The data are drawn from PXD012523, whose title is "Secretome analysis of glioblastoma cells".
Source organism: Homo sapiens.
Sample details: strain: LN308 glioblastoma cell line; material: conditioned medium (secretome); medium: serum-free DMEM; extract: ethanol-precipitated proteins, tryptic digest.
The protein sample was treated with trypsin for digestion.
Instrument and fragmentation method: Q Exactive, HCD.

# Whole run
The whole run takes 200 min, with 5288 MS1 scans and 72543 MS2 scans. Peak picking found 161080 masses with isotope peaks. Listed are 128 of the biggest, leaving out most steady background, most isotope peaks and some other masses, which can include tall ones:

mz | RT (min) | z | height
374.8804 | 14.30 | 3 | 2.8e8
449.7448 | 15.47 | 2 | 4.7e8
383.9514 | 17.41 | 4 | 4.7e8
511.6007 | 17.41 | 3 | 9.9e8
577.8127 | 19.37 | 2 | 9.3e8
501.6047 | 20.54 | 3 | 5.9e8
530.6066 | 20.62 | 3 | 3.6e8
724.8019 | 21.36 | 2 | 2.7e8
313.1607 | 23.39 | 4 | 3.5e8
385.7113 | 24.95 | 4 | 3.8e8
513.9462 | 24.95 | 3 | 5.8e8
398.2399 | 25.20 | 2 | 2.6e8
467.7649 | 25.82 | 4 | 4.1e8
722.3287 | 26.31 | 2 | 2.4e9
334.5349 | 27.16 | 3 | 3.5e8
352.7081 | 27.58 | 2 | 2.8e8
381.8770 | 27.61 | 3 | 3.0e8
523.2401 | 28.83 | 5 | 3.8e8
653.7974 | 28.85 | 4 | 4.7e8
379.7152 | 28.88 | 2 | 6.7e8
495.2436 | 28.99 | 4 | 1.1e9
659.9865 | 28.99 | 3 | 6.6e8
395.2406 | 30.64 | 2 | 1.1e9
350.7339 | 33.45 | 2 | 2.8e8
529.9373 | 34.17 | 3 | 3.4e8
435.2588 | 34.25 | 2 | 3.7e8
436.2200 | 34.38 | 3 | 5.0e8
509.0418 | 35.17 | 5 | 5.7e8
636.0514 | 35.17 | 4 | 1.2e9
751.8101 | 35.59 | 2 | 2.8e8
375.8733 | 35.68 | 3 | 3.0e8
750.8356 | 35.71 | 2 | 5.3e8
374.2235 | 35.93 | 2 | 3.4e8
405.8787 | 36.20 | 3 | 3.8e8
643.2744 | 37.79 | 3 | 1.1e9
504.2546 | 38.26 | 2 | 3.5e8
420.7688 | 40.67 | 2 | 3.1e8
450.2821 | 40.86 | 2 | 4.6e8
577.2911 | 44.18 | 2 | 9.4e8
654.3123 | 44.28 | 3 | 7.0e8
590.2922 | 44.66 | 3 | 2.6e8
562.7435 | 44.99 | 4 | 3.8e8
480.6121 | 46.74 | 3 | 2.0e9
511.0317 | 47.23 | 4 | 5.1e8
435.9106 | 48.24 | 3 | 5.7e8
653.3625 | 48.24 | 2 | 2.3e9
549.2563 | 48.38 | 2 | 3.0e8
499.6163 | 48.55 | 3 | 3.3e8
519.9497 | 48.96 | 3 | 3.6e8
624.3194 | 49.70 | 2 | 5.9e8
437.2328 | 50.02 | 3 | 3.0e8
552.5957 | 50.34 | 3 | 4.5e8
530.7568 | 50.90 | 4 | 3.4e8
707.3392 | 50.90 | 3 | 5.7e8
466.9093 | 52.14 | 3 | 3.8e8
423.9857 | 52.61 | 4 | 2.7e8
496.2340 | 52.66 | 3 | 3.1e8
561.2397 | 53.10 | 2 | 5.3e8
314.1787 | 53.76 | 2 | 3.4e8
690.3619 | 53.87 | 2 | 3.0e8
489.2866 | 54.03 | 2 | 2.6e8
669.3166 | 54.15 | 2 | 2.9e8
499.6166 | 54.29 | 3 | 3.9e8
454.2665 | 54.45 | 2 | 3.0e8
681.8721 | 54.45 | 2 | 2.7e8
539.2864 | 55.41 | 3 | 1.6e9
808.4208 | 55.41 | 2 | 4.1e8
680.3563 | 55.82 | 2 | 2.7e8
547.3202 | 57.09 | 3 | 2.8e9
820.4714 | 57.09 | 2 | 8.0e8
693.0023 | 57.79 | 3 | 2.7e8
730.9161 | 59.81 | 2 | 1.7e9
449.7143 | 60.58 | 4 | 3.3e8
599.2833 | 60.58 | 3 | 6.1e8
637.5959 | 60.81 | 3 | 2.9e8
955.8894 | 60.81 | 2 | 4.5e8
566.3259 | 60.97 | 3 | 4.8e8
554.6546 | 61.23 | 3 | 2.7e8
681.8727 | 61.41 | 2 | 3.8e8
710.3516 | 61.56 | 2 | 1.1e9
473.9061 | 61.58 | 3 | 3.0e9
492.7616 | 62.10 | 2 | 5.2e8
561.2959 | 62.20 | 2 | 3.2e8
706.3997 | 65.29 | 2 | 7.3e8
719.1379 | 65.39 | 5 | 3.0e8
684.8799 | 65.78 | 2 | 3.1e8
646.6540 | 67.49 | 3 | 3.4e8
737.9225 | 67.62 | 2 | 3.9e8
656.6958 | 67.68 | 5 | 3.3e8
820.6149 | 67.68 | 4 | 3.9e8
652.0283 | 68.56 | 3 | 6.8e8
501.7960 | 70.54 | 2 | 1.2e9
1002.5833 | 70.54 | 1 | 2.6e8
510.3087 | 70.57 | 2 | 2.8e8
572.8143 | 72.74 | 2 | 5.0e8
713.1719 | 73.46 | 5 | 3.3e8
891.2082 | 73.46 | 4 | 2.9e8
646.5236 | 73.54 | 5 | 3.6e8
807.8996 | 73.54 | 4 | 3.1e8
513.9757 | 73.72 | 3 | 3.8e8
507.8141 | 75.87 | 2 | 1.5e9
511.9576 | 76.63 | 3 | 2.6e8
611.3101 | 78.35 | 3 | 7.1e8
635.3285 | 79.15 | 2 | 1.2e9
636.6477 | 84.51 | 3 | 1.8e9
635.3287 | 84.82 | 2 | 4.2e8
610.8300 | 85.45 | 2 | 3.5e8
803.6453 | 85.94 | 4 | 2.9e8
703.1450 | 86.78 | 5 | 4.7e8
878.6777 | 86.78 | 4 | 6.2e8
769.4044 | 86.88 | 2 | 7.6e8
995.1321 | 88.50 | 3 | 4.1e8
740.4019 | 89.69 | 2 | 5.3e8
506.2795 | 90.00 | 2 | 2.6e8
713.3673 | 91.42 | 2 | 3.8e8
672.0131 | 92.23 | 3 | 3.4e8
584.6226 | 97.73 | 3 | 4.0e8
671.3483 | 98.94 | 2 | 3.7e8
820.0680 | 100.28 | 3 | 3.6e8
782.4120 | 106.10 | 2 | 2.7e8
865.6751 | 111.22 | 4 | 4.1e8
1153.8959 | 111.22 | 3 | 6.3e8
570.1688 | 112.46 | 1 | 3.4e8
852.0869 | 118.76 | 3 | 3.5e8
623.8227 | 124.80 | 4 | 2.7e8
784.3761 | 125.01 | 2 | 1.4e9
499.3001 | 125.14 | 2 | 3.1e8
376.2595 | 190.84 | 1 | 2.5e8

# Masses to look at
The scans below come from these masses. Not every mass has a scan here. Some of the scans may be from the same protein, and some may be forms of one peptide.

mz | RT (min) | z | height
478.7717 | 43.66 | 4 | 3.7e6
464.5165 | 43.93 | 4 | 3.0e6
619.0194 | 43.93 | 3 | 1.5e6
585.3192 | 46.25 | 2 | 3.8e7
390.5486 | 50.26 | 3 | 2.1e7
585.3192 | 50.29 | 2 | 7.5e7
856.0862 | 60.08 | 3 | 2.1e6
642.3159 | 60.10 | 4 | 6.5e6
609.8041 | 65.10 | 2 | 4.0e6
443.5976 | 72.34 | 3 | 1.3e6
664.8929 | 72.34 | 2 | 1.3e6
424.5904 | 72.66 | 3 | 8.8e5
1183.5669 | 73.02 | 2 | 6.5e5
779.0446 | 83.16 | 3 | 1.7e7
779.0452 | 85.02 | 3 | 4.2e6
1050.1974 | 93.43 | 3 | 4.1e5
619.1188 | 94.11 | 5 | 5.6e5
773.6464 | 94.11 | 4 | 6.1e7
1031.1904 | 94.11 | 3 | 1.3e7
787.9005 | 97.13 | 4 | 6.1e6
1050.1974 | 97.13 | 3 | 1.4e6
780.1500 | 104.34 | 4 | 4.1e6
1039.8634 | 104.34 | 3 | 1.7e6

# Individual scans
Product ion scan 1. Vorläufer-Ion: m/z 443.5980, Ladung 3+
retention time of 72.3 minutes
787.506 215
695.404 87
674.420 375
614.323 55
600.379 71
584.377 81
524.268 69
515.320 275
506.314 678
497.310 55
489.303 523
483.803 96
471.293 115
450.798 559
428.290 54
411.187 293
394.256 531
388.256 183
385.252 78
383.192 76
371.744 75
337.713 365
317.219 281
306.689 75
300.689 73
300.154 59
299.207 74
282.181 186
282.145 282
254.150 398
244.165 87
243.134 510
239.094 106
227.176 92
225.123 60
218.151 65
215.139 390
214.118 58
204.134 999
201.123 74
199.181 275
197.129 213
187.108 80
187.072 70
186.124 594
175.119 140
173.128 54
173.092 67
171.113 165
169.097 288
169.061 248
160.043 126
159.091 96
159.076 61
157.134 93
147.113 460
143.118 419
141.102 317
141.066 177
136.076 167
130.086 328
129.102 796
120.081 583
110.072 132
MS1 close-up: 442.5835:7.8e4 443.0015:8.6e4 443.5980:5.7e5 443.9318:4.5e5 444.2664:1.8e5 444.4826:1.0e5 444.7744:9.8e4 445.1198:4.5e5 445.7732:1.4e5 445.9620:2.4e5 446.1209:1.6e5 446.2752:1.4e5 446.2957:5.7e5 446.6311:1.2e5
Possible sequences:
- EGLELLK[+57.0215]TAIGK | probable, 90%
From: Alpha-enolase (ENO1, P06733)
Peak labels: 147.11 -> y(1)+, 204.13 -> y(2)+, 317.22 -> y(3)+, 388.26 -> y(4)+, 489.30 -> y(5)+, 674.42 -> y(6)+, 337.71 -> y(6)++, 787.51 -> y(7)+, 394.26 -> y(7)++, 450.80 -> y(8)++, 515.32 -> y(9)++, 187.07 -> b(2)+, 300.15 -> b(3)+, 129.10 -> y(1)-H2O+, 130.09 -> y(1)-NH3+, 186.12 -> y(2)-H2O+, 187.11 -> y(2)-NH3+, 299.21 -> y(3)-H2O+, 471.29 -> y(5)-H2O+, 385.25 -> y(7)-H2O++, 506.31 -> y(9)-H2O++, 169.06 -> b(2)-H2O+, 282.15 -> b(3)-H2O+, 411.19 -> b(4)-H2O+, 524.27 -> b(5)-H2O+, 159.08 -> a(2)+, 143.12 -> int. GL-CO, 171.11 -> int. GL, 173.09 -> int. TA, 199.18 -> int. LL-CO, 215.14 -> int. LE-CO, 225.12 -> int. LE-H2O, 227.18 -> int. LL, 243.13 -> int. LE

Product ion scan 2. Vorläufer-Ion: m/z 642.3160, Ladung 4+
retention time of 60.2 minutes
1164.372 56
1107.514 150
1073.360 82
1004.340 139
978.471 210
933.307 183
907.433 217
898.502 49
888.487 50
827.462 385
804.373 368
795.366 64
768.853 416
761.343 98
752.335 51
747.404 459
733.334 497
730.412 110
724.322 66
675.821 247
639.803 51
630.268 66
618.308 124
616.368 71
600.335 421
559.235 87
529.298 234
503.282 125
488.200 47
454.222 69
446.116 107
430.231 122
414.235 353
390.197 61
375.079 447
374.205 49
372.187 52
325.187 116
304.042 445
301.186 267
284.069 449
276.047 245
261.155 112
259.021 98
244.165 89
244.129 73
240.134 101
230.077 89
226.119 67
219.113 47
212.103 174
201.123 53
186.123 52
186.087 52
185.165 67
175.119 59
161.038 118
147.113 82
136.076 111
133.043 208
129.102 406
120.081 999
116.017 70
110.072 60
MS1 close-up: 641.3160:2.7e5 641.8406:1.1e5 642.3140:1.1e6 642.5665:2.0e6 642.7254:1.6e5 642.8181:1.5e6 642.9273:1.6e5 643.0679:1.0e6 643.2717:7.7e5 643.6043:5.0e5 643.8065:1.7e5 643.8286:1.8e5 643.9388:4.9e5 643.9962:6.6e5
Possible sequences:
- EKYGKDATNVGDEGGFAPNILENK | probable, 90%
From: Alpha-enolase (ENO1, P06733)
Peak labels: 147.11 -> y(1)+, 261.16 -> y(2)+, 390.20 -> y(3)+, 503.28 -> y(4)+, 616.37 -> y(5)+, 730.41 -> y(6)+, 827.46 -> y(7)+, 414.24 -> y(7)++, 898.50 -> y(8)+, 639.80 -> b(12)++, 761.34 -> b(15)++, 129.10 -> y(1)-H2O+, 244.13 -> y(2)-NH3+, 372.19 -> y(3)-H2O+, 240.13 -> b(2)-H2O+, 724.32 -> b(14)-NH3++, 752.34 -> b(15)-H2O++, 325.19 -> int. PNI, 120.08 -> imm. F, 136.08 -> imm. Y
Another precursor seems to contribute: C[+57.0215]C[+57.0215]AADDKEAC[+57.0215]FAVEGPK [z=3] - 244.17 -> y(2)+, 301.19 -> y(3)+, 430.23 -> y(4)+, 529.30 -> y(5)+, 600.34 -> y(6)+, 747.40 -> y(7)+, 907.43 -> y(8)+, 978.47 -> y(9)+, 1107.51 -> y(10)+

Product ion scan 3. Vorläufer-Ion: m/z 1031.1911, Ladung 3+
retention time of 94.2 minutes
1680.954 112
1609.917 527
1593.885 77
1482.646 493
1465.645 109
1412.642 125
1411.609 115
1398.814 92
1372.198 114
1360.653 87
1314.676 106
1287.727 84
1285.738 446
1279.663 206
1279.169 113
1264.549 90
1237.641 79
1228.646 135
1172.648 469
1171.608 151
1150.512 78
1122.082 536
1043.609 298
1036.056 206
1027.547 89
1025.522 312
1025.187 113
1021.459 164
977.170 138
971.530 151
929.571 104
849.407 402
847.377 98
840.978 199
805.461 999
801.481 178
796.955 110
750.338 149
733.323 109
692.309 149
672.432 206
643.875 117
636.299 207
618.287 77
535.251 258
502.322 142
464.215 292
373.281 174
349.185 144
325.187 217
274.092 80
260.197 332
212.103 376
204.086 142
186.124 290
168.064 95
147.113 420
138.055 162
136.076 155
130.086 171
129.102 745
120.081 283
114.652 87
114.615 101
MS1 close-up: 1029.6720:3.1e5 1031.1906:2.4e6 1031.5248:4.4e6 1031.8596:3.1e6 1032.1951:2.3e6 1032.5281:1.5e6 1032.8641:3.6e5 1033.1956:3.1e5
Possible sequences:
- YGKDATNVGDEGGFAPNILENKEGLELLK | secure, 99%
From: Alpha-enolase (ENO1, P06733)
Peak labels: 147.11 -> y(1)+, 260.20 -> y(2)+, 373.28 -> y(3)+, 502.32 -> y(4)+, 672.43 -> y(6)+, 801.48 -> y(7)+, 929.57 -> y(8)+, 1043.61 -> y(9)+, 1172.65 -> y(10)+, 1285.74 -> y(11)+, 1398.81 -> y(12)+, 1609.92 -> y(14)+, 805.46 -> y(14)++, 1680.95 -> y(15)+, 840.98 -> y(15)++, 971.53 -> y(18)++, 1036.06 -> y(19)++, 1122.08 -> y(21)++, 1171.61 -> y(22)++, 1228.65 -> y(23)++, 1279.17 -> y(24)++, 1314.68 -> y(25)++, 1372.20 -> y(26)++, 349.19 -> b(3)+, 464.22 -> b(4)+, 535.25 -> b(5)+, 636.30 -> b(6)+, 750.34 -> b(7)+, 849.41 -> b(8)+, 1021.46 -> b(10)+, 1150.51 -> b(11)+, 1264.55 -> b(13)+, 1411.61 -> b(14)+, 1482.65 -> b(15)+, 847.38 -> b(17)++, 129.10 -> y(1)-H2O+, 130.09 -> y(1)-NH3+, 796.96 -> y(14)-NH3++, 1027.55 -> y(19)-NH3++, 618.29 -> b(6)-H2O+, 733.32 -> b(7)-NH3+, 1465.65 -> b(15)-NH3+, 1025.19 -> precursor-H2O+++, 1025.52 -> precursor-NH3+++, 186.12 -> int. GK, 212.10 -> int. PN, 325.19 -> int. PNI, 120.08 -> imm. F, 136.08 -> imm. Y, 1279.66 -> y(24)++ isotope

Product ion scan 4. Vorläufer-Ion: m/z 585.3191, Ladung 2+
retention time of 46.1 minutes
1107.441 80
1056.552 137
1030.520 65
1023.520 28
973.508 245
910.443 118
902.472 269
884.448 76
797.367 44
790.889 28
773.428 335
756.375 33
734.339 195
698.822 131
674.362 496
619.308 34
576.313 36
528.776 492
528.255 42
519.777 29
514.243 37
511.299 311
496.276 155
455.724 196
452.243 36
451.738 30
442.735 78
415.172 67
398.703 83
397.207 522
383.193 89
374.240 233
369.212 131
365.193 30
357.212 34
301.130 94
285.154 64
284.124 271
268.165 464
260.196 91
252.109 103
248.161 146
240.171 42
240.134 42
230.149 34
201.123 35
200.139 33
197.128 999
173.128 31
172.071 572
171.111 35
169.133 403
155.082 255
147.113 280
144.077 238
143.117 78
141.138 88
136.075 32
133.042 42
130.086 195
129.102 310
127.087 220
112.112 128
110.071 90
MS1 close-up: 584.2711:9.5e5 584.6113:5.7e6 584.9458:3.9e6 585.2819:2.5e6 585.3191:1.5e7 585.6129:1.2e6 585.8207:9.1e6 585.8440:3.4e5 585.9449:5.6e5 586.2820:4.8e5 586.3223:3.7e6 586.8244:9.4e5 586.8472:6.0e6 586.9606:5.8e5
Possible sequences: not identified

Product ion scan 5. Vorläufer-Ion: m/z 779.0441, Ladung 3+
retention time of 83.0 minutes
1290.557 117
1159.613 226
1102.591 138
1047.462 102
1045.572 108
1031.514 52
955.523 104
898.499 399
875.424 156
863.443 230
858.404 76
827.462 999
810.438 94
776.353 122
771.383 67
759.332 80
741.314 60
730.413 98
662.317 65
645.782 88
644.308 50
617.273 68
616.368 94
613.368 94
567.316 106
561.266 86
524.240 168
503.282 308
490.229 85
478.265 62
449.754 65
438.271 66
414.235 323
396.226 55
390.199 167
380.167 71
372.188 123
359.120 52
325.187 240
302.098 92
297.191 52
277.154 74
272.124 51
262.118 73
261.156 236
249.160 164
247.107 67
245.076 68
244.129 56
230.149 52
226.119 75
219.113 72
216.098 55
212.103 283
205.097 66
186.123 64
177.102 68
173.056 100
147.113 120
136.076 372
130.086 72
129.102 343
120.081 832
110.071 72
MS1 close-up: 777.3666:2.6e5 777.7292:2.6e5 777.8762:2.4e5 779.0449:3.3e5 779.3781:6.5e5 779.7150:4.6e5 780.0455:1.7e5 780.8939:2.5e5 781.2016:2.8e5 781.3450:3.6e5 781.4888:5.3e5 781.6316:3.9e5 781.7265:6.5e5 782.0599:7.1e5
Against scan 2, the neutral mass is about 231.12 Da lighter. Recurring here: scan 2's y(2)+, y(3)+, y(4)+, y(5)+, y(6)+, y(7)+, y(7)++ and y(8)+. Moved by the same mass, divided by the ion's charge: that scan's b(12)++ to 524.24 (b(10)++ here), b(15)++ to 645.78 (b(13)++ here).
Possible sequences:
- [+26.0157]-YGKDATNVGDEGGFAPNILENK | favoured, 80%
From: Alpha-enolase (ENO1, P06733), if the peptide is right
Peak labels: 147.11 -> y(1)+, 261.16 -> y(2)+, 390.20 -> y(3)+, 503.28 -> y(4)+, 616.37 -> y(5)+, 730.41 -> y(6)+, 827.46 -> y(7)+, 414.24 -> y(7)++, 898.50 -> y(8)+, 449.75 -> y(8)++, 1045.57 -> y(9)+, 1102.59 -> y(10)+, 1159.61 -> y(11)+, 247.11 -> b(2)+, 490.23 -> b(4)+, 561.27 -> b(5)+, 662.32 -> b(6)+, 776.35 -> b(7)+, 875.42 -> b(8)+, 524.24 -> b(10)++, 617.27 -> b(12)++, 1290.56 -> b(13)+, 645.78 -> b(13)++, 129.10 -> y(1)-H2O+, 130.09 -> y(1)-NH3+, 244.13 -> y(2)-NH3+, 372.19 -> y(3)-H2O+, 810.44 -> y(7)-NH3+, 771.38 -> y(15)-H2O++, 644.31 -> b(6)-H2O+, 759.33 -> b(7)-NH3+, 380.17 -> b(7)-NH3++, 858.40 -> b(8)-NH3+, 219.11 -> a(2)+, 173.06 -> int. GD, 177.10 -> int. GF-CO, 186.12 -> int. GK, 205.10 -> int. GF, 212.10 -> int. PN, 216.10 -> int. TN, 245.08 -> int. DE, 262.12 -> int. GGF, 272.12 -> int. VGD, 302.10 -> int. GDE, 325.19 -> int. PNI, 359.12 -> int. GDEG, 396.23 -> int. APNI, 438.27 -> int. PNIL, 567.32 -> int. PNILE, 120.08 -> imm. F, 136.08 -> imm. Y

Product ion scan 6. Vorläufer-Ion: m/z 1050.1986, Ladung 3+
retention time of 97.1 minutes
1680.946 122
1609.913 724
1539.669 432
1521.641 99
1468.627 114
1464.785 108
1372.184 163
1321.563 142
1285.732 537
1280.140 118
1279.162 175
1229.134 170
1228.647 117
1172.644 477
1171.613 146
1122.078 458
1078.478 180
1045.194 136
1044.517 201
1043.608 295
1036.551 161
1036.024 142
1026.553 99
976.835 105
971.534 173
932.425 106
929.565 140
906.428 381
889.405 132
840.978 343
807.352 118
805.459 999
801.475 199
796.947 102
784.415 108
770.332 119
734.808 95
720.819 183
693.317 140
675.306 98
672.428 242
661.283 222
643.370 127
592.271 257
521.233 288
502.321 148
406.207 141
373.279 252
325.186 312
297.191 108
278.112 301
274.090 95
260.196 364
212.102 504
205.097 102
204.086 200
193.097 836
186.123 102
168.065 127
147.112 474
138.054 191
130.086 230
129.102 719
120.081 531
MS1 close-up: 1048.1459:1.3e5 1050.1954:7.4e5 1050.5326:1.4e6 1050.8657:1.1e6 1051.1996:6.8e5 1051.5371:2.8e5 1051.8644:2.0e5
Relative to scan 3, this peptide measures about 57.02 Da heavier. The peaks in common include that scan's y(14)++, y(15)+, y(15)++, y(18)++, y(21)++, y(22)++, y(24)++ and y(26)++. Shifted by that mass: scan 3's b(3)+ to 406.21, b(4)+ to 521.23, b(5)+ to 592.27, b(6)+ to 693.32, b(7)+ to 807.35.
Possible sequences:
- [+57.0215]-YGKDATNVGDEGGFAPNILENKEGLELLK | favoured, 65%
From: Alpha-enolase (ENO1, P06733), if the peptide is right
Peak labels: 147.11 -> y(1)+, 260.20 -> y(2)+, 373.28 -> y(3)+, 502.32 -> y(4)+, 672.43 -> y(6)+, 801.48 -> y(7)+, 929.57 -> y(8)+, 1043.61 -> y(9)+, 1172.64 -> y(10)+, 1285.73 -> y(11)+, 643.37 -> y(11)++, 1609.91 -> y(14)+, 805.46 -> y(14)++, 1680.95 -> y(15)+, 840.98 -> y(15)++, 971.53 -> y(18)++, 1122.08 -> y(21)++, 1171.61 -> y(22)++, 1279.16 -> y(24)++, 1372.18 -> y(26)++, 976.84 -> y(28)+++, 278.11 -> b(2)+, 406.21 -> b(3)+, 521.23 -> b(4)+, 592.27 -> b(5)+, 693.32 -> b(6)+, 807.35 -> b(7)+, 906.43 -> b(8)+, 1078.48 -> b(10)+, 1321.56 -> b(13)+, 661.28 -> b(13)++, 1468.63 -> b(14)+, 1539.67 -> b(15)+, 770.33 -> b(15)++, 932.43 -> b(18)++, 129.10 -> y(1)-H2O+, 130.09 -> y(1)-NH3+, 796.95 -> y(14)-NH3++, 675.31 -> b(6)-H2O+, 889.41 -> b(8)-NH3+, 1521.64 -> b(15)-H2O+, 193.10 -> a(1)+, 1044.52 -> precursor-NH3+++, 186.12 -> int. GK, 205.10 -> int. GF, 212.10 -> int. PN, 325.19 -> int. PNI, 120.08 -> imm. F

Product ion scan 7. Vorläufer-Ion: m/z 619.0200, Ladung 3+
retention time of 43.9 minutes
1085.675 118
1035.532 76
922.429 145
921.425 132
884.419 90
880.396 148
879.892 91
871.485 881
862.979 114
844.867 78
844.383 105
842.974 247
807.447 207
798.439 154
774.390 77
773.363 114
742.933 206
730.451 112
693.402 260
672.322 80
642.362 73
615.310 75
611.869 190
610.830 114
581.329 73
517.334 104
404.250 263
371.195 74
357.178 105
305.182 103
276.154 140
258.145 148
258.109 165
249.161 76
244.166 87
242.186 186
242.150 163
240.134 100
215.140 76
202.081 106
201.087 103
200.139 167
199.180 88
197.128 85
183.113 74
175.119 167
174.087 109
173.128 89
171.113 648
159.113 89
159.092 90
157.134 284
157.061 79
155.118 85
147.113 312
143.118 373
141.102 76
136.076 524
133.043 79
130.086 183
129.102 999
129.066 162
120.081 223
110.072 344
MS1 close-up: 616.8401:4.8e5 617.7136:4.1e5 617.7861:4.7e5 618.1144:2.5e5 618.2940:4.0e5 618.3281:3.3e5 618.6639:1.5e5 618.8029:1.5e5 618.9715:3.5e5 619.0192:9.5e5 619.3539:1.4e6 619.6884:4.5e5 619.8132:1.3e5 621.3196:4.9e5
Possible sequences:
- IGAEVYHNLKNVIKEK | secure, 99%
From: Alpha-enolase (ENO1, P06733)
Peak labels: 147.11 -> y(1)+, 276.15 -> y(2)+, 404.25 -> y(3)+, 517.33 -> y(4)+, 730.45 -> y(6)+, 1085.68 -> y(9)+, 611.87 -> y(10)++, 693.40 -> y(11)++, 742.93 -> y(12)++, 807.45 -> y(13)++, 842.97 -> y(14)++, 871.49 -> y(15)++, 581.33 -> y(15)+++, 171.11 -> b(2)+, 242.15 -> b(3)+, 371.20 -> b(4)+, 884.42 -> b(8)+, 129.10 -> y(1)-H2O+, 130.09 -> y(1)-NH3+, 258.15 -> y(2)-H2O+, 798.44 -> y(13)-H2O++, 862.98 -> y(15)-NH3++, 615.31 -> b(6)-H2O+, 143.12 -> a(2)+, 129.07 -> int. GA, 201.09 -> int. AE, 242.19 -> int. LK, 258.11 -> int. GAE, 357.18 -> int. GAEV, 110.07 -> imm. H, 136.08 -> imm. Y

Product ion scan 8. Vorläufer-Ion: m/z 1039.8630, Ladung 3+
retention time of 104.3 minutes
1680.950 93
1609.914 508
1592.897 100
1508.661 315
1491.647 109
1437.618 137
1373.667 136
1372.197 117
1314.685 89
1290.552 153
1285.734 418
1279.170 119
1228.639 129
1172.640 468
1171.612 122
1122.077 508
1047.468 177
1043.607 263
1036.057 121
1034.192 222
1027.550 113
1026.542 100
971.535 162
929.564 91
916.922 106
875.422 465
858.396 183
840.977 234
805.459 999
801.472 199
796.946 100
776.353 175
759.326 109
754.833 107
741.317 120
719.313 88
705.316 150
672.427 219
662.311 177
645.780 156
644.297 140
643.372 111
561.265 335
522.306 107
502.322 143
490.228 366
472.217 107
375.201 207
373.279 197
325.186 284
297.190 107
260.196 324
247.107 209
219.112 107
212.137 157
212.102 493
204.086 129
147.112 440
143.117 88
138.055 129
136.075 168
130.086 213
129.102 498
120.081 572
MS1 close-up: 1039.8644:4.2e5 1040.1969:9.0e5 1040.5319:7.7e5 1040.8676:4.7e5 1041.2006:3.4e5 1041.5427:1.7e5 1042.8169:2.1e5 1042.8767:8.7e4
Against scan 3, this peptide measures about 26.02 Da heavier. Shared peaks include scan 3's y(18)++, y(19)++, y(21)++, y(22)++, y(23)++, y(24)++, y(25)++ and y(26)++. Moved by the same mass: scan 3's b(3)+ to 375.20, b(4)+ to 490.23, b(5)+ to 561.27, b(6)+ to 662.31, b(7)+ to 776.35.
Possible sequences:
- [+26.0157]-YGKDATNVGDEGGFAPNILENKEGLELLK | probable, 85%
From: Alpha-enolase (ENO1, P06733)
Peak labels: 147.11 -> y(1)+, 260.20 -> y(2)+, 373.28 -> y(3)+, 502.32 -> y(4)+, 672.43 -> y(6)+, 801.47 -> y(7)+, 929.56 -> y(8)+, 1043.61 -> y(9)+, 522.31 -> y(9)++, 1172.64 -> y(10)+, 1285.73 -> y(11)+, 643.37 -> y(11)++, 1609.91 -> y(14)+, 805.46 -> y(14)++, 1680.95 -> y(15)+, 840.98 -> y(15)++, 971.54 -> y(18)++, 1036.06 -> y(19)++, 1122.08 -> y(21)++, 1171.61 -> y(22)++, 1228.64 -> y(23)++, 1279.17 -> y(24)++, 1314.69 -> y(25)++, 1372.20 -> y(26)++, 247.11 -> b(2)+, 375.20 -> b(3)+, 490.23 -> b(4)+, 561.27 -> b(5)+, 662.31 -> b(6)+, 776.35 -> b(7)+, 875.42 -> b(8)+, 1047.47 -> b(10)+, 1290.55 -> b(13)+, 645.78 -> b(13)++, 1437.62 -> b(14)+, 719.31 -> b(14)++, 1508.66 -> b(15)+, 754.83 -> b(15)++, 916.92 -> b(18)++, 129.10 -> y(1)-H2O+, 130.09 -> y(1)-NH3+, 1592.90 -> y(14)-NH3+, 796.95 -> y(14)-NH3++, 1027.55 -> y(19)-NH3++, 472.22 -> b(4)-H2O+, 644.30 -> b(6)-H2O+, 759.33 -> b(7)-NH3+, 858.40 -> b(8)-NH3+, 1491.65 -> b(15)-NH3+, 219.11 -> a(2)+, 1034.19 -> precursor-NH3+++, 212.10 -> int. PN, 325.19 -> int. PNI, 120.08 -> imm. F, 136.08 -> imm. Y

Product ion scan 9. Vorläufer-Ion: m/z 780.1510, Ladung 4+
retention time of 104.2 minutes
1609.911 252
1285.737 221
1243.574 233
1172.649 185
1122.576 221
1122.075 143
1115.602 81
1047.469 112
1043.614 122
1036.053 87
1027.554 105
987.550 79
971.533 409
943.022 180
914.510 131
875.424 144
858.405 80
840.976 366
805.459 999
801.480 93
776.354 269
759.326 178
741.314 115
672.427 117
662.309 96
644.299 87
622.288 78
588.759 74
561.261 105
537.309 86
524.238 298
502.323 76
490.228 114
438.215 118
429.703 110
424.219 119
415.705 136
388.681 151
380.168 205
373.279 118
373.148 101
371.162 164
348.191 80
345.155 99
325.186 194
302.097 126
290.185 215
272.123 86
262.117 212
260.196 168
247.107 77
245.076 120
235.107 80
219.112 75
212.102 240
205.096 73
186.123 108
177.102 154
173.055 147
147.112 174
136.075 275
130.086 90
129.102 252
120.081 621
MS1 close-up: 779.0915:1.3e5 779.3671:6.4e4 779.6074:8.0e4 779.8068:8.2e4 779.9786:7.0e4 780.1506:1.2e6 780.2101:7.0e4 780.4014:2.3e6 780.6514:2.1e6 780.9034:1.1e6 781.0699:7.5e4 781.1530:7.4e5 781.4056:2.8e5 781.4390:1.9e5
The same neutral mass as scan 8, at another charge and at about the same time. The peaks in common include that scan's y(10)+, y(11)+, y(14)+, y(14)++, y(15)++, y(18)++, y(19)++ and y(21)++.
Possible sequences:
- [+26.0157]-YGKDATNVGDEGGFAPNILENKEGLELLK | favoured, 75%
From: Alpha-enolase (ENO1, P06733), if the peptide is right
Peak labels: 147.11 -> y(1)+, 260.20 -> y(2)+, 373.28 -> y(3)+, 502.32 -> y(4)+, 672.43 -> y(6)+, 1043.61 -> y(9)+, 1172.65 -> y(10)+, 1285.74 -> y(11)+, 1609.91 -> y(14)+, 805.46 -> y(14)++, 537.31 -> y(14)+++, 840.98 -> y(15)++, 914.51 -> y(16)++, 943.02 -> y(17)++, 971.53 -> y(18)++, 1036.05 -> y(19)++, 1122.08 -> y(21)++, 247.11 -> b(2)+, 490.23 -> b(4)+, 561.26 -> b(5)+, 662.31 -> b(6)+, 776.35 -> b(7)+, 388.68 -> b(7)++, 875.42 -> b(8)+, 438.22 -> b(8)++, 1047.47 -> b(10)+, 524.24 -> b(10)++, 588.76 -> b(11)++, 129.10 -> y(1)-H2O+, 130.09 -> y(1)-NH3+, 644.30 -> b(6)-H2O+, 759.33 -> b(7)-NH3+, 380.17 -> b(7)-NH3++, 429.70 -> b(8)-NH3++, 1243.57 -> b(24)-NH3++, 219.11 -> a(2)+, 173.06 -> int. GD, 177.10 -> int. GF-CO, 186.12 -> int. GK, 205.10 -> int. GF, 212.10 -> int. PN, 245.08 -> int. DE, 262.12 -> int. GGF, 272.12 -> int. VGD, 302.10 -> int. GDE, 325.19 -> int. PNI, 120.08 -> imm. F, 136.08 -> imm. Y, 1122.58 -> y(21)++ isotope

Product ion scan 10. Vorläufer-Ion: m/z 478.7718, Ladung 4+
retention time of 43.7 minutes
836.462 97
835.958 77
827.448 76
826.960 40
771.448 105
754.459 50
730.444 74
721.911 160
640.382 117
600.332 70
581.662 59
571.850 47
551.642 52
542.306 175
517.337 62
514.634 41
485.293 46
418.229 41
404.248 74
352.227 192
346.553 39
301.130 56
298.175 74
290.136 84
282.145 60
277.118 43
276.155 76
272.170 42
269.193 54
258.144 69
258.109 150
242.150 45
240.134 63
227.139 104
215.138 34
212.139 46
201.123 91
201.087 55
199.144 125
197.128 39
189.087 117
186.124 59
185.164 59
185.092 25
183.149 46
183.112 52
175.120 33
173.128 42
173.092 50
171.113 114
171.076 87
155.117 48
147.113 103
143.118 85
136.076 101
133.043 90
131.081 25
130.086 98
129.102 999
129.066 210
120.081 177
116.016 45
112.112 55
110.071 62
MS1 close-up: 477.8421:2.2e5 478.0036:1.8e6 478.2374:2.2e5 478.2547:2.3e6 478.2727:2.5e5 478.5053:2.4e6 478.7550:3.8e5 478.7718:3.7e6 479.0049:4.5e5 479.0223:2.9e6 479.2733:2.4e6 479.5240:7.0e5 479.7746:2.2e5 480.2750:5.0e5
Against scan 7, this peptide measures about 57.02 Da heavier. Recurring here: scan 7's b(2)+, b(3)+, y(1)+, y(2)+, y(3)+, y(4)+ and y(6)+. Moved by the same mass, divided by the ion's charge: scan 7's y(10)++ to 640.38, y(11)++ to 721.91, y(12)++ to 771.45, y(13)++ to 835.96, y(15)+++ to 600.33.
Possible sequences:
- IGAEVYHNLK[+57.0215]NVIKEK | uncertain, 50%
- IGAEVYH[+57.0215]NLKNVIKEK | outside chance, 20%
The doubt is over which residue is modified.
From: Alpha-enolase (ENO1, P06733), if the peptide is right
Peak labels, taking the likeliest candidate: 147.11 -> y(1)+, 276.16 -> y(2)+, 404.25 -> y(3)+, 517.34 -> y(4)+, 730.44 -> y(6)+, 571.85 -> y(9)++, 640.38 -> y(10)++, 721.91 -> y(11)++, 771.45 -> y(12)++, 514.63 -> y(12)+++, 835.96 -> y(13)++, 600.33 -> y(15)+++, 171.11 -> b(2)+, 242.15 -> b(3)+, 129.10 -> y(1)-H2O+, 130.09 -> y(1)-NH3+, 258.14 -> y(2)-H2O+, 826.96 -> y(13)-H2O++, 827.45 -> y(13)-NH3++, 143.12 -> a(2)+, 258.11 -> int. GAE, 110.07 -> imm. H, 136.08 -> imm. Y, 836.46 -> y(13)++ isotope

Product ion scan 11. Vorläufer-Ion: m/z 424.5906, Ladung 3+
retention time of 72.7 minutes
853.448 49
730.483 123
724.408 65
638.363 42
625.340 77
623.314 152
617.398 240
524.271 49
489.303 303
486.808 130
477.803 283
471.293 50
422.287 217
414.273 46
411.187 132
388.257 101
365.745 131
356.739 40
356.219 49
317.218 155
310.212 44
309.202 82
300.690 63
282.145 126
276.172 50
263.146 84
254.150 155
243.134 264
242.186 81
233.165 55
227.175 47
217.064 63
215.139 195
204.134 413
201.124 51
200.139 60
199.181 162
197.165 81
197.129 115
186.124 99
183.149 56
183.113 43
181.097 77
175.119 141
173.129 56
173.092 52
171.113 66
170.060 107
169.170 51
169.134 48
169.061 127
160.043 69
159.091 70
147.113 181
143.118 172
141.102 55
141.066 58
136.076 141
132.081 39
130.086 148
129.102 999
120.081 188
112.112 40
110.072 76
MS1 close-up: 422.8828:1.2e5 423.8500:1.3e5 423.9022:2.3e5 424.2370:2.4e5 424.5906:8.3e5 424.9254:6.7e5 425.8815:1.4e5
Compared with scan 1, this peptide measures about 57.02 Da lighter. Recurring here: scan 1's y(1)+, y(2)+, y(3)+, y(4)+ and y(5)+. Moved by the same mass, divided by the ion's charge: scan 1's y(6)+ to 617.40, y(6)++ to 309.20, y(7)+ to 730.48, y(7)++ to 365.75, y(8)++ to 422.29.
Possible sequences:
- EGLELLKTAIGK | secure, 99%
From: Alpha-enolase (ENO1, P06733)
Peak labels: 147.11 -> y(1)+, 204.13 -> y(2)+, 317.22 -> y(3)+, 388.26 -> y(4)+, 489.30 -> y(5)+, 617.40 -> y(6)+, 309.20 -> y(6)++, 730.48 -> y(7)+, 365.75 -> y(7)++, 422.29 -> y(8)++, 486.81 -> y(9)++, 129.10 -> y(1)-H2O+, 130.09 -> y(1)-NH3+, 186.12 -> y(2)-H2O+, 471.29 -> y(5)-H2O+, 300.69 -> y(6)-NH3++, 356.74 -> y(7)-H2O++, 477.80 -> y(9)-H2O++, 169.06 -> b(2)-H2O+, 282.15 -> b(3)-H2O+, 411.19 -> b(4)-H2O+, 524.27 -> b(5)-H2O+, 356.22 -> int. LEL, 414.27 -> int. LKTA

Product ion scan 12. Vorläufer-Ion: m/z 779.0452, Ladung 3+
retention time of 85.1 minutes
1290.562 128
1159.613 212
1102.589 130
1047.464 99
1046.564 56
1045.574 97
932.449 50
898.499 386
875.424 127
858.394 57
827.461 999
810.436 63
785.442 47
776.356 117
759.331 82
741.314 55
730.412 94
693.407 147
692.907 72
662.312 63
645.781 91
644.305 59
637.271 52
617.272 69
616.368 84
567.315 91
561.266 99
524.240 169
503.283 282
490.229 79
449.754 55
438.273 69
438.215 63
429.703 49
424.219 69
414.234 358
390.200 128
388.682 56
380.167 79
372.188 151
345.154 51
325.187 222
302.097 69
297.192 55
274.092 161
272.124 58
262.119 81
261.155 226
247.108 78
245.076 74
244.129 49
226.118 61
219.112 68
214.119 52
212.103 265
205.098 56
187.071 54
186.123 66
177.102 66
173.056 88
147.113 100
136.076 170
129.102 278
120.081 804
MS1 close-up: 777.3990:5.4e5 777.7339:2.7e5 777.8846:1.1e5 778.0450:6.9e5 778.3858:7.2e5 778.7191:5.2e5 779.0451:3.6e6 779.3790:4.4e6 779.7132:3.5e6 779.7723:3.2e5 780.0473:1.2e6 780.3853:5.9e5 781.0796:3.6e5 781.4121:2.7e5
Against scan 8, this peptide measures about 782.45 Da lighter. The peaks in common include that scan's b(5)+, b(6)+, b(7)+, b(8)+, b(10)+, b(13)+, b(13)++ and y(1)+. Shifted by that mass, divided by the ion's charge: that scan's y(9)+ to 261.16 (y(2)+ here), y(11)+ to 503.28 (y(4)+ here), y(14)+ to 827.46 (y(7)+ here), y(14)++ to 414.23 (y(7)++ here), y(15)+ to 898.50 (y(8)+ here).
Possible sequences:
- [+26.0157]-YGKDATNVGDEGGFAPNILENK | favoured, 75%
From: Alpha-enolase (ENO1, P06733), if the peptide is right
Peak labels: 147.11 -> y(1)+, 261.16 -> y(2)+, 390.20 -> y(3)+, 503.28 -> y(4)+, 616.37 -> y(5)+, 730.41 -> y(6)+, 827.46 -> y(7)+, 414.23 -> y(7)++, 898.50 -> y(8)+, 449.75 -> y(8)++, 1045.57 -> y(9)+, 1102.59 -> y(10)+, 1159.61 -> y(11)+, 247.11 -> b(2)+, 490.23 -> b(4)+, 561.27 -> b(5)+, 662.31 -> b(6)+, 776.36 -> b(7)+, 388.68 -> b(7)++, 875.42 -> b(8)+, 438.22 -> b(8)++, 932.45 -> b(9)+, 1047.46 -> b(10)+, 524.24 -> b(10)++, 617.27 -> b(12)++, 1290.56 -> b(13)+, 645.78 -> b(13)++, 129.10 -> y(1)-H2O+, 244.13 -> y(2)-NH3+, 372.19 -> y(3)-H2O+, 810.44 -> y(7)-NH3+, 644.31 -> b(6)-H2O+, 759.33 -> b(7)-NH3+, 380.17 -> b(7)-NH3++, 858.39 -> b(8)-NH3+, 429.70 -> b(8)-NH3++, 637.27 -> b(13)-NH3++, 219.11 -> a(2)+, 173.06 -> int. GD, 177.10 -> int. GF-CO, 186.12 -> int. GK, 187.07 -> int. DA, 205.10 -> int. GF, 212.10 -> int. PN, 214.12 -> int. NV, 245.08 -> int. DE, 262.12 -> int. GGF, 272.12 -> int. VGD, 302.10 -> int. GDE, 325.19 -> int. PNI, 438.27 -> int. PNIL, 567.32 -> int. PNILE, 120.08 -> imm. F, 136.08 -> imm. Y

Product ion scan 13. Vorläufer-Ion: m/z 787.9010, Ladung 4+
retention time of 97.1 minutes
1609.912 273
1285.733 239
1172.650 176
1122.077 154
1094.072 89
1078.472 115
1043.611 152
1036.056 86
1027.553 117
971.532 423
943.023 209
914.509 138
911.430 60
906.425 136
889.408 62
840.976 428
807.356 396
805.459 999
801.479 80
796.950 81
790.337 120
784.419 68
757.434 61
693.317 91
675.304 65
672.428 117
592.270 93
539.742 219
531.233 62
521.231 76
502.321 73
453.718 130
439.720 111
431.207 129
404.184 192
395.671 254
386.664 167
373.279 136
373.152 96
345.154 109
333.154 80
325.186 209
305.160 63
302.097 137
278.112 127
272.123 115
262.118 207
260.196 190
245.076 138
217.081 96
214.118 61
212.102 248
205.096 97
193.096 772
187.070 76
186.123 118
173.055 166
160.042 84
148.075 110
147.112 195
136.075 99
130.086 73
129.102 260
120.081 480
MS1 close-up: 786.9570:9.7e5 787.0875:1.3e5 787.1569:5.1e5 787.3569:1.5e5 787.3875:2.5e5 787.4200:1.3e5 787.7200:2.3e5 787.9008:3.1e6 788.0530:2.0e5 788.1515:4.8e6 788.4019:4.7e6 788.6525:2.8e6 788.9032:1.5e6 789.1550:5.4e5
Relative to scan 3, the neutral mass is about 57.02 Da heavier. Shared peaks include scan 3's y(10)+, y(11)+, y(14)+, y(14)++, y(15)++, y(18)++, y(19)++ and y(21)++. Moved by the same mass: that scan's b(4)+ to 521.23, b(5)+ to 592.27, b(6)+ to 693.32, b(7)+ to 807.36, b(8)+ to 906.43.
Possible sequences:
- [+57.0215]-YGKDATNVGDEGGFAPNILENKEGLELLK | favoured, 65%
From: Alpha-enolase (ENO1, P06733), if the peptide is right
Peak labels: 147.11 -> y(1)+, 260.20 -> y(2)+, 373.28 -> y(3)+, 502.32 -> y(4)+, 672.43 -> y(6)+, 1043.61 -> y(9)+, 1172.65 -> y(10)+, 1285.73 -> y(11)+, 1609.91 -> y(14)+, 805.46 -> y(14)++, 840.98 -> y(15)++, 914.51 -> y(16)++, 943.02 -> y(17)++, 971.53 -> y(18)++, 1036.06 -> y(19)++, 1122.08 -> y(21)++, 278.11 -> b(2)+, 521.23 -> b(4)+, 592.27 -> b(5)+, 693.32 -> b(6)+, 807.36 -> b(7)+, 404.18 -> b(7)++, 906.43 -> b(8)+, 453.72 -> b(8)++, 1078.47 -> b(10)+, 539.74 -> b(10)++, 129.10 -> y(1)-H2O+, 130.09 -> y(1)-NH3+, 796.95 -> y(14)-NH3++, 675.30 -> b(6)-H2O+, 790.34 -> b(7)-NH3+, 395.67 -> b(7)-NH3++, 889.41 -> b(8)-NH3+, 531.23 -> b(10)-NH3++, 193.10 -> a(1)+, 173.06 -> int. GD, 186.12 -> int. GK, 187.07 -> int. DA, 205.10 -> int. GF, 212.10 -> int. PN, 214.12 -> int. NV, 217.08 -> int. DE-CO, 245.08 -> int. DE, 262.12 -> int. GGF, 272.12 -> int. VGD, 302.10 -> int. GDE, 325.19 -> int. PNI, 333.15 -> int. GGFA, 120.08 -> imm. F, 136.08 -> imm. Y

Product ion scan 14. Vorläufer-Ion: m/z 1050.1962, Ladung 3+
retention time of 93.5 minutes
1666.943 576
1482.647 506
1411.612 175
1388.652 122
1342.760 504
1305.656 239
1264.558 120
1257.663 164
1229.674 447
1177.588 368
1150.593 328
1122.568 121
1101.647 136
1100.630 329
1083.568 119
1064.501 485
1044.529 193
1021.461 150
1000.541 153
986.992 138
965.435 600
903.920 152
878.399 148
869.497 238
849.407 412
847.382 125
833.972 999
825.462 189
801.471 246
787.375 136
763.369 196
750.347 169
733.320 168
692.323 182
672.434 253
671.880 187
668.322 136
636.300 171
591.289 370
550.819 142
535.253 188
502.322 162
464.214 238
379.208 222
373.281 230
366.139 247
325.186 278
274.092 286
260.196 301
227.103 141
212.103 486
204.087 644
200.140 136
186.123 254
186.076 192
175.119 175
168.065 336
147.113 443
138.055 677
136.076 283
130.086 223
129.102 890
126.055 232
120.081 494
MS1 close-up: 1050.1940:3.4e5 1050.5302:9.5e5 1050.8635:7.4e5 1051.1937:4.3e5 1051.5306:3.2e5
Against scan 3, the neutral mass is about 57.02 Da heavier. The peaks in common include scan 3's b(15)+, b(17)++, y(1)+, y(2)+, y(3)+, y(4)+, y(6)+ and y(7)+. Moved by the same mass, divided by the ion's charge: scan 3's y(9)+ to 1100.63, y(10)+ to 1229.67, y(11)+ to 1342.76, y(14)+ to 1666.94, y(14)++ to 833.97.
Possible sequences:
- YGKDATNVGDEGGFAPNILENK[+57.0215]EGLELLK | favoured, 70%
From: Alpha-enolase (ENO1, P06733), if the peptide is right
Peak labels: 147.11 -> y(1)+, 260.20 -> y(2)+, 373.28 -> y(3)+, 502.32 -> y(4)+, 672.43 -> y(6)+, 801.47 -> y(7)+, 1100.63 -> y(9)+, 550.82 -> y(9)++, 1229.67 -> y(10)+, 1342.76 -> y(11)+, 671.88 -> y(11)++, 1666.94 -> y(14)+, 833.97 -> y(14)++, 869.50 -> y(15)++, 1150.59 -> y(21)++, 464.21 -> b(4)+, 535.25 -> b(5)+, 636.30 -> b(6)+, 750.35 -> b(7)+, 849.41 -> b(8)+, 1021.46 -> b(10)+, 1264.56 -> b(13)+, 1411.61 -> b(14)+, 1482.65 -> b(15)+, 847.38 -> b(17)++, 903.92 -> b(18)++, 1388.65 -> b(26)++, 129.10 -> y(1)-H2O+, 130.09 -> y(1)-NH3+, 825.46 -> y(14)-NH3++, 733.32 -> b(7)-NH3+, 1044.53 -> precursor-NH3+++, 186.12 -> int. GK, 212.10 -> int. PN, 325.19 -> int. PNI, 120.08 -> imm. F, 136.08 -> imm. Y

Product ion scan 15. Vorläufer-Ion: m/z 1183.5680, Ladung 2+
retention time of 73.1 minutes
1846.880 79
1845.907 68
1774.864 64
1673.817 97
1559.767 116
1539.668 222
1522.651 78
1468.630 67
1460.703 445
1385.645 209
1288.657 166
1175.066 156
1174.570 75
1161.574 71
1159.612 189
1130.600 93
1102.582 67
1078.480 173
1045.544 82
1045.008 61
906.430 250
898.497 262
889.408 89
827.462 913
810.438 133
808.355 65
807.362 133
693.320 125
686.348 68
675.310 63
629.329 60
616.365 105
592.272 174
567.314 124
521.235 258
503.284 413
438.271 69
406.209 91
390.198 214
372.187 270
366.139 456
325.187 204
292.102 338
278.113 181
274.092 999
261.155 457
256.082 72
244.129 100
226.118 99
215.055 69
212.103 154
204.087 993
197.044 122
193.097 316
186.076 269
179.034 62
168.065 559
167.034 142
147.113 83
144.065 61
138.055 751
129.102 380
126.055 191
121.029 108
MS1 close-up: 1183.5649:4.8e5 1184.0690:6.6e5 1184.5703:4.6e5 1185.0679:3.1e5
Relative to scan 2, the neutral mass is about 200.11 Da lighter. Shared peaks include that scan's y(1)+, y(2)+, y(3)+, y(4)+, y(5)+, y(7)+ and y(8)+.
Possible sequences:
- [+57.0215]-YGKDATNVGDEGGFAPNILENK | favoured, 70%
From: Alpha-enolase (ENO1, P06733), if the peptide is right
Peak labels: 147.11 -> y(1)+, 261.16 -> y(2)+, 390.20 -> y(3)+, 503.28 -> y(4)+, 616.37 -> y(5)+, 827.46 -> y(7)+, 898.50 -> y(8)+, 1102.58 -> y(10)+, 1159.61 -> y(11)+, 1288.66 -> y(12)+, 1460.70 -> y(14)+, 1559.77 -> y(15)+, 1673.82 -> y(16)+, 1774.86 -> y(17)+, 1845.91 -> y(18)+, 1045.01 -> y(20)++, 278.11 -> b(2)+, 406.21 -> b(3)+, 521.24 -> b(4)+, 592.27 -> b(5)+, 693.32 -> b(6)+, 807.36 -> b(7)+, 906.43 -> b(8)+, 1078.48 -> b(10)+, 1468.63 -> b(14)+, 1539.67 -> b(15)+, 129.10 -> y(1)-H2O+, 244.13 -> y(2)-NH3+, 372.19 -> y(3)-H2O+, 810.44 -> y(7)-NH3+, 675.31 -> b(6)-H2O+, 889.41 -> b(8)-NH3+, 1522.65 -> b(15)-NH3+, 193.10 -> a(1)+, 1174.57 -> precursor-H2O++, 212.10 -> int. PN, 325.19 -> int. PNI, 438.27 -> int. PNIL, 567.31 -> int. PNILE, 1175.07 -> precursor-H2O++ isotope

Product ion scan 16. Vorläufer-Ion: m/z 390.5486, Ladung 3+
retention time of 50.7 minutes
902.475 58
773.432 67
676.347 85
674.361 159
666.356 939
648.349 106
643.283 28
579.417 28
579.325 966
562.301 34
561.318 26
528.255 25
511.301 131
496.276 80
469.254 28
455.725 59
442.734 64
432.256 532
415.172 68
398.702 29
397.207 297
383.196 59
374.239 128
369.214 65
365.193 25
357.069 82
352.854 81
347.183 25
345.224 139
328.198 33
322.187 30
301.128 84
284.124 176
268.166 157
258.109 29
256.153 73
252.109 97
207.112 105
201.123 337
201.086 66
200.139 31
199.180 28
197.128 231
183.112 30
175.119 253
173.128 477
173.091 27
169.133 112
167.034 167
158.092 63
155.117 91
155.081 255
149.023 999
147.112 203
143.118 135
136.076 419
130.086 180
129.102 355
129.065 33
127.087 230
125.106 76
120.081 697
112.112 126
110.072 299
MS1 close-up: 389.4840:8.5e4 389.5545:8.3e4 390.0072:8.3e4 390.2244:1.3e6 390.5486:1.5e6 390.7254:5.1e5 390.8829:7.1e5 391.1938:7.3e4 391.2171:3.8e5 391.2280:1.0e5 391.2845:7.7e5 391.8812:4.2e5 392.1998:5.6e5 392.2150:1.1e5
Possible sequences:
- [+26.0157]-IGAEVYHNLK | probable, 85%
From: Alpha-enolase (ENO1, P06733)
Peak labels: 147.11 -> y(1)+, 374.24 -> y(3)+, 511.30 -> y(4)+, 256.15 -> y(4)++, 674.36 -> y(5)+, 773.43 -> y(6)+, 902.48 -> y(7)+, 197.13 -> b(2)+, 268.17 -> b(3)+, 397.21 -> b(4)+, 496.28 -> b(5)+, 398.70 -> b(7)++, 455.73 -> b(8)++, 129.10 -> y(1)-H2O+, 130.09 -> y(1)-NH3+, 442.73 -> y(7)-H2O++, 112.11 -> a(1)+, 169.13 -> a(2)+, 369.21 -> a(4)+, 258.11 -> int. GAE, 365.19 -> int. HNL, 415.17 -> int. YHN, 528.26 -> int. YHNL, 110.07 -> imm. H, 136.08 -> imm. Y

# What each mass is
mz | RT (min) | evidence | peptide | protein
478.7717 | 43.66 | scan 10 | IGAEVYHNLK[+57.0215]NVIKEK (uncertain) | ENO1, if the peptide is right
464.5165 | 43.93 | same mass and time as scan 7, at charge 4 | IGAEVYHNLKNVIKEK | ENO1
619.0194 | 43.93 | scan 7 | IGAEVYHNLKNVIKEK | ENO1
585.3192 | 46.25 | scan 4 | unknown | -
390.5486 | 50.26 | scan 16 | [+26.0157]-IGAEVYHNLK | ENO1
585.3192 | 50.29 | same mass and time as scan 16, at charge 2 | [+26.0157]-IGAEVYHNLK | ENO1
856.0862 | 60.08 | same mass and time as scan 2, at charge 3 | EKYGKDATNVGDEGGFAPNILENK | ENO1
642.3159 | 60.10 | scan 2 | EKYGKDATNVGDEGGFAPNILENK | ENO1
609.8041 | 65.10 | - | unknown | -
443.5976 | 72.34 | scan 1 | EGLELLK[+57.0215]TAIGK | ENO1
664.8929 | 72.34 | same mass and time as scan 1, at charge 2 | EGLELLK[+57.0215]TAIGK | ENO1
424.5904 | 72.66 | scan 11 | EGLELLKTAIGK | ENO1
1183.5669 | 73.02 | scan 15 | [+57.0215]-YGKDATNVGDEGGFAPNILENK (uncertain) | ENO1, if the peptide is right
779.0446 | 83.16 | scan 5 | [+26.0157]-YGKDATNVGDEGGFAPNILENK (uncertain) | ENO1, if the peptide is right
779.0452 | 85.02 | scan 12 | [+26.0157]-YGKDATNVGDEGGFAPNILENK (uncertain) | ENO1, if the peptide is right
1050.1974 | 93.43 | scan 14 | YGKDATNVGDEGGFAPNILENK[+57.0215]EGLELLK (uncertain) | ENO1, if the peptide is right
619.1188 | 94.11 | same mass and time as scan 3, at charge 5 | YGKDATNVGDEGGFAPNILENKEGLELLK | ENO1
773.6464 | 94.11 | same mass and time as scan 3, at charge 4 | YGKDATNVGDEGGFAPNILENKEGLELLK | ENO1
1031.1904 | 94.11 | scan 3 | YGKDATNVGDEGGFAPNILENKEGLELLK | ENO1
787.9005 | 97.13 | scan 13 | [+57.0215]-YGKDATNVGDEGGFAPNILENKEGLELLK (uncertain) | ENO1, if the peptide is right
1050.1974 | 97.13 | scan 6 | [+57.0215]-YGKDATNVGDEGGFAPNILENKEGLELLK (uncertain) | ENO1, if the peptide is right
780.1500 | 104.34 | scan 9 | [+26.0157]-YGKDATNVGDEGGFAPNILENKEGLELLK (uncertain) | ENO1, if the peptide is right
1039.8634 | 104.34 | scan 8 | [+26.0157]-YGKDATNVGDEGGFAPNILENKEGLELLK | ENO1

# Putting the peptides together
- Scans 1, 2, 3, 7, 8, 11 and 16: 5 peptides of Alpha-enolase (ENO1, P06733). These scans cover residues 184-233 of its 434 residues. Scans 5, 6, 9, 10, 12, 13, 14 and 15 may belong here too.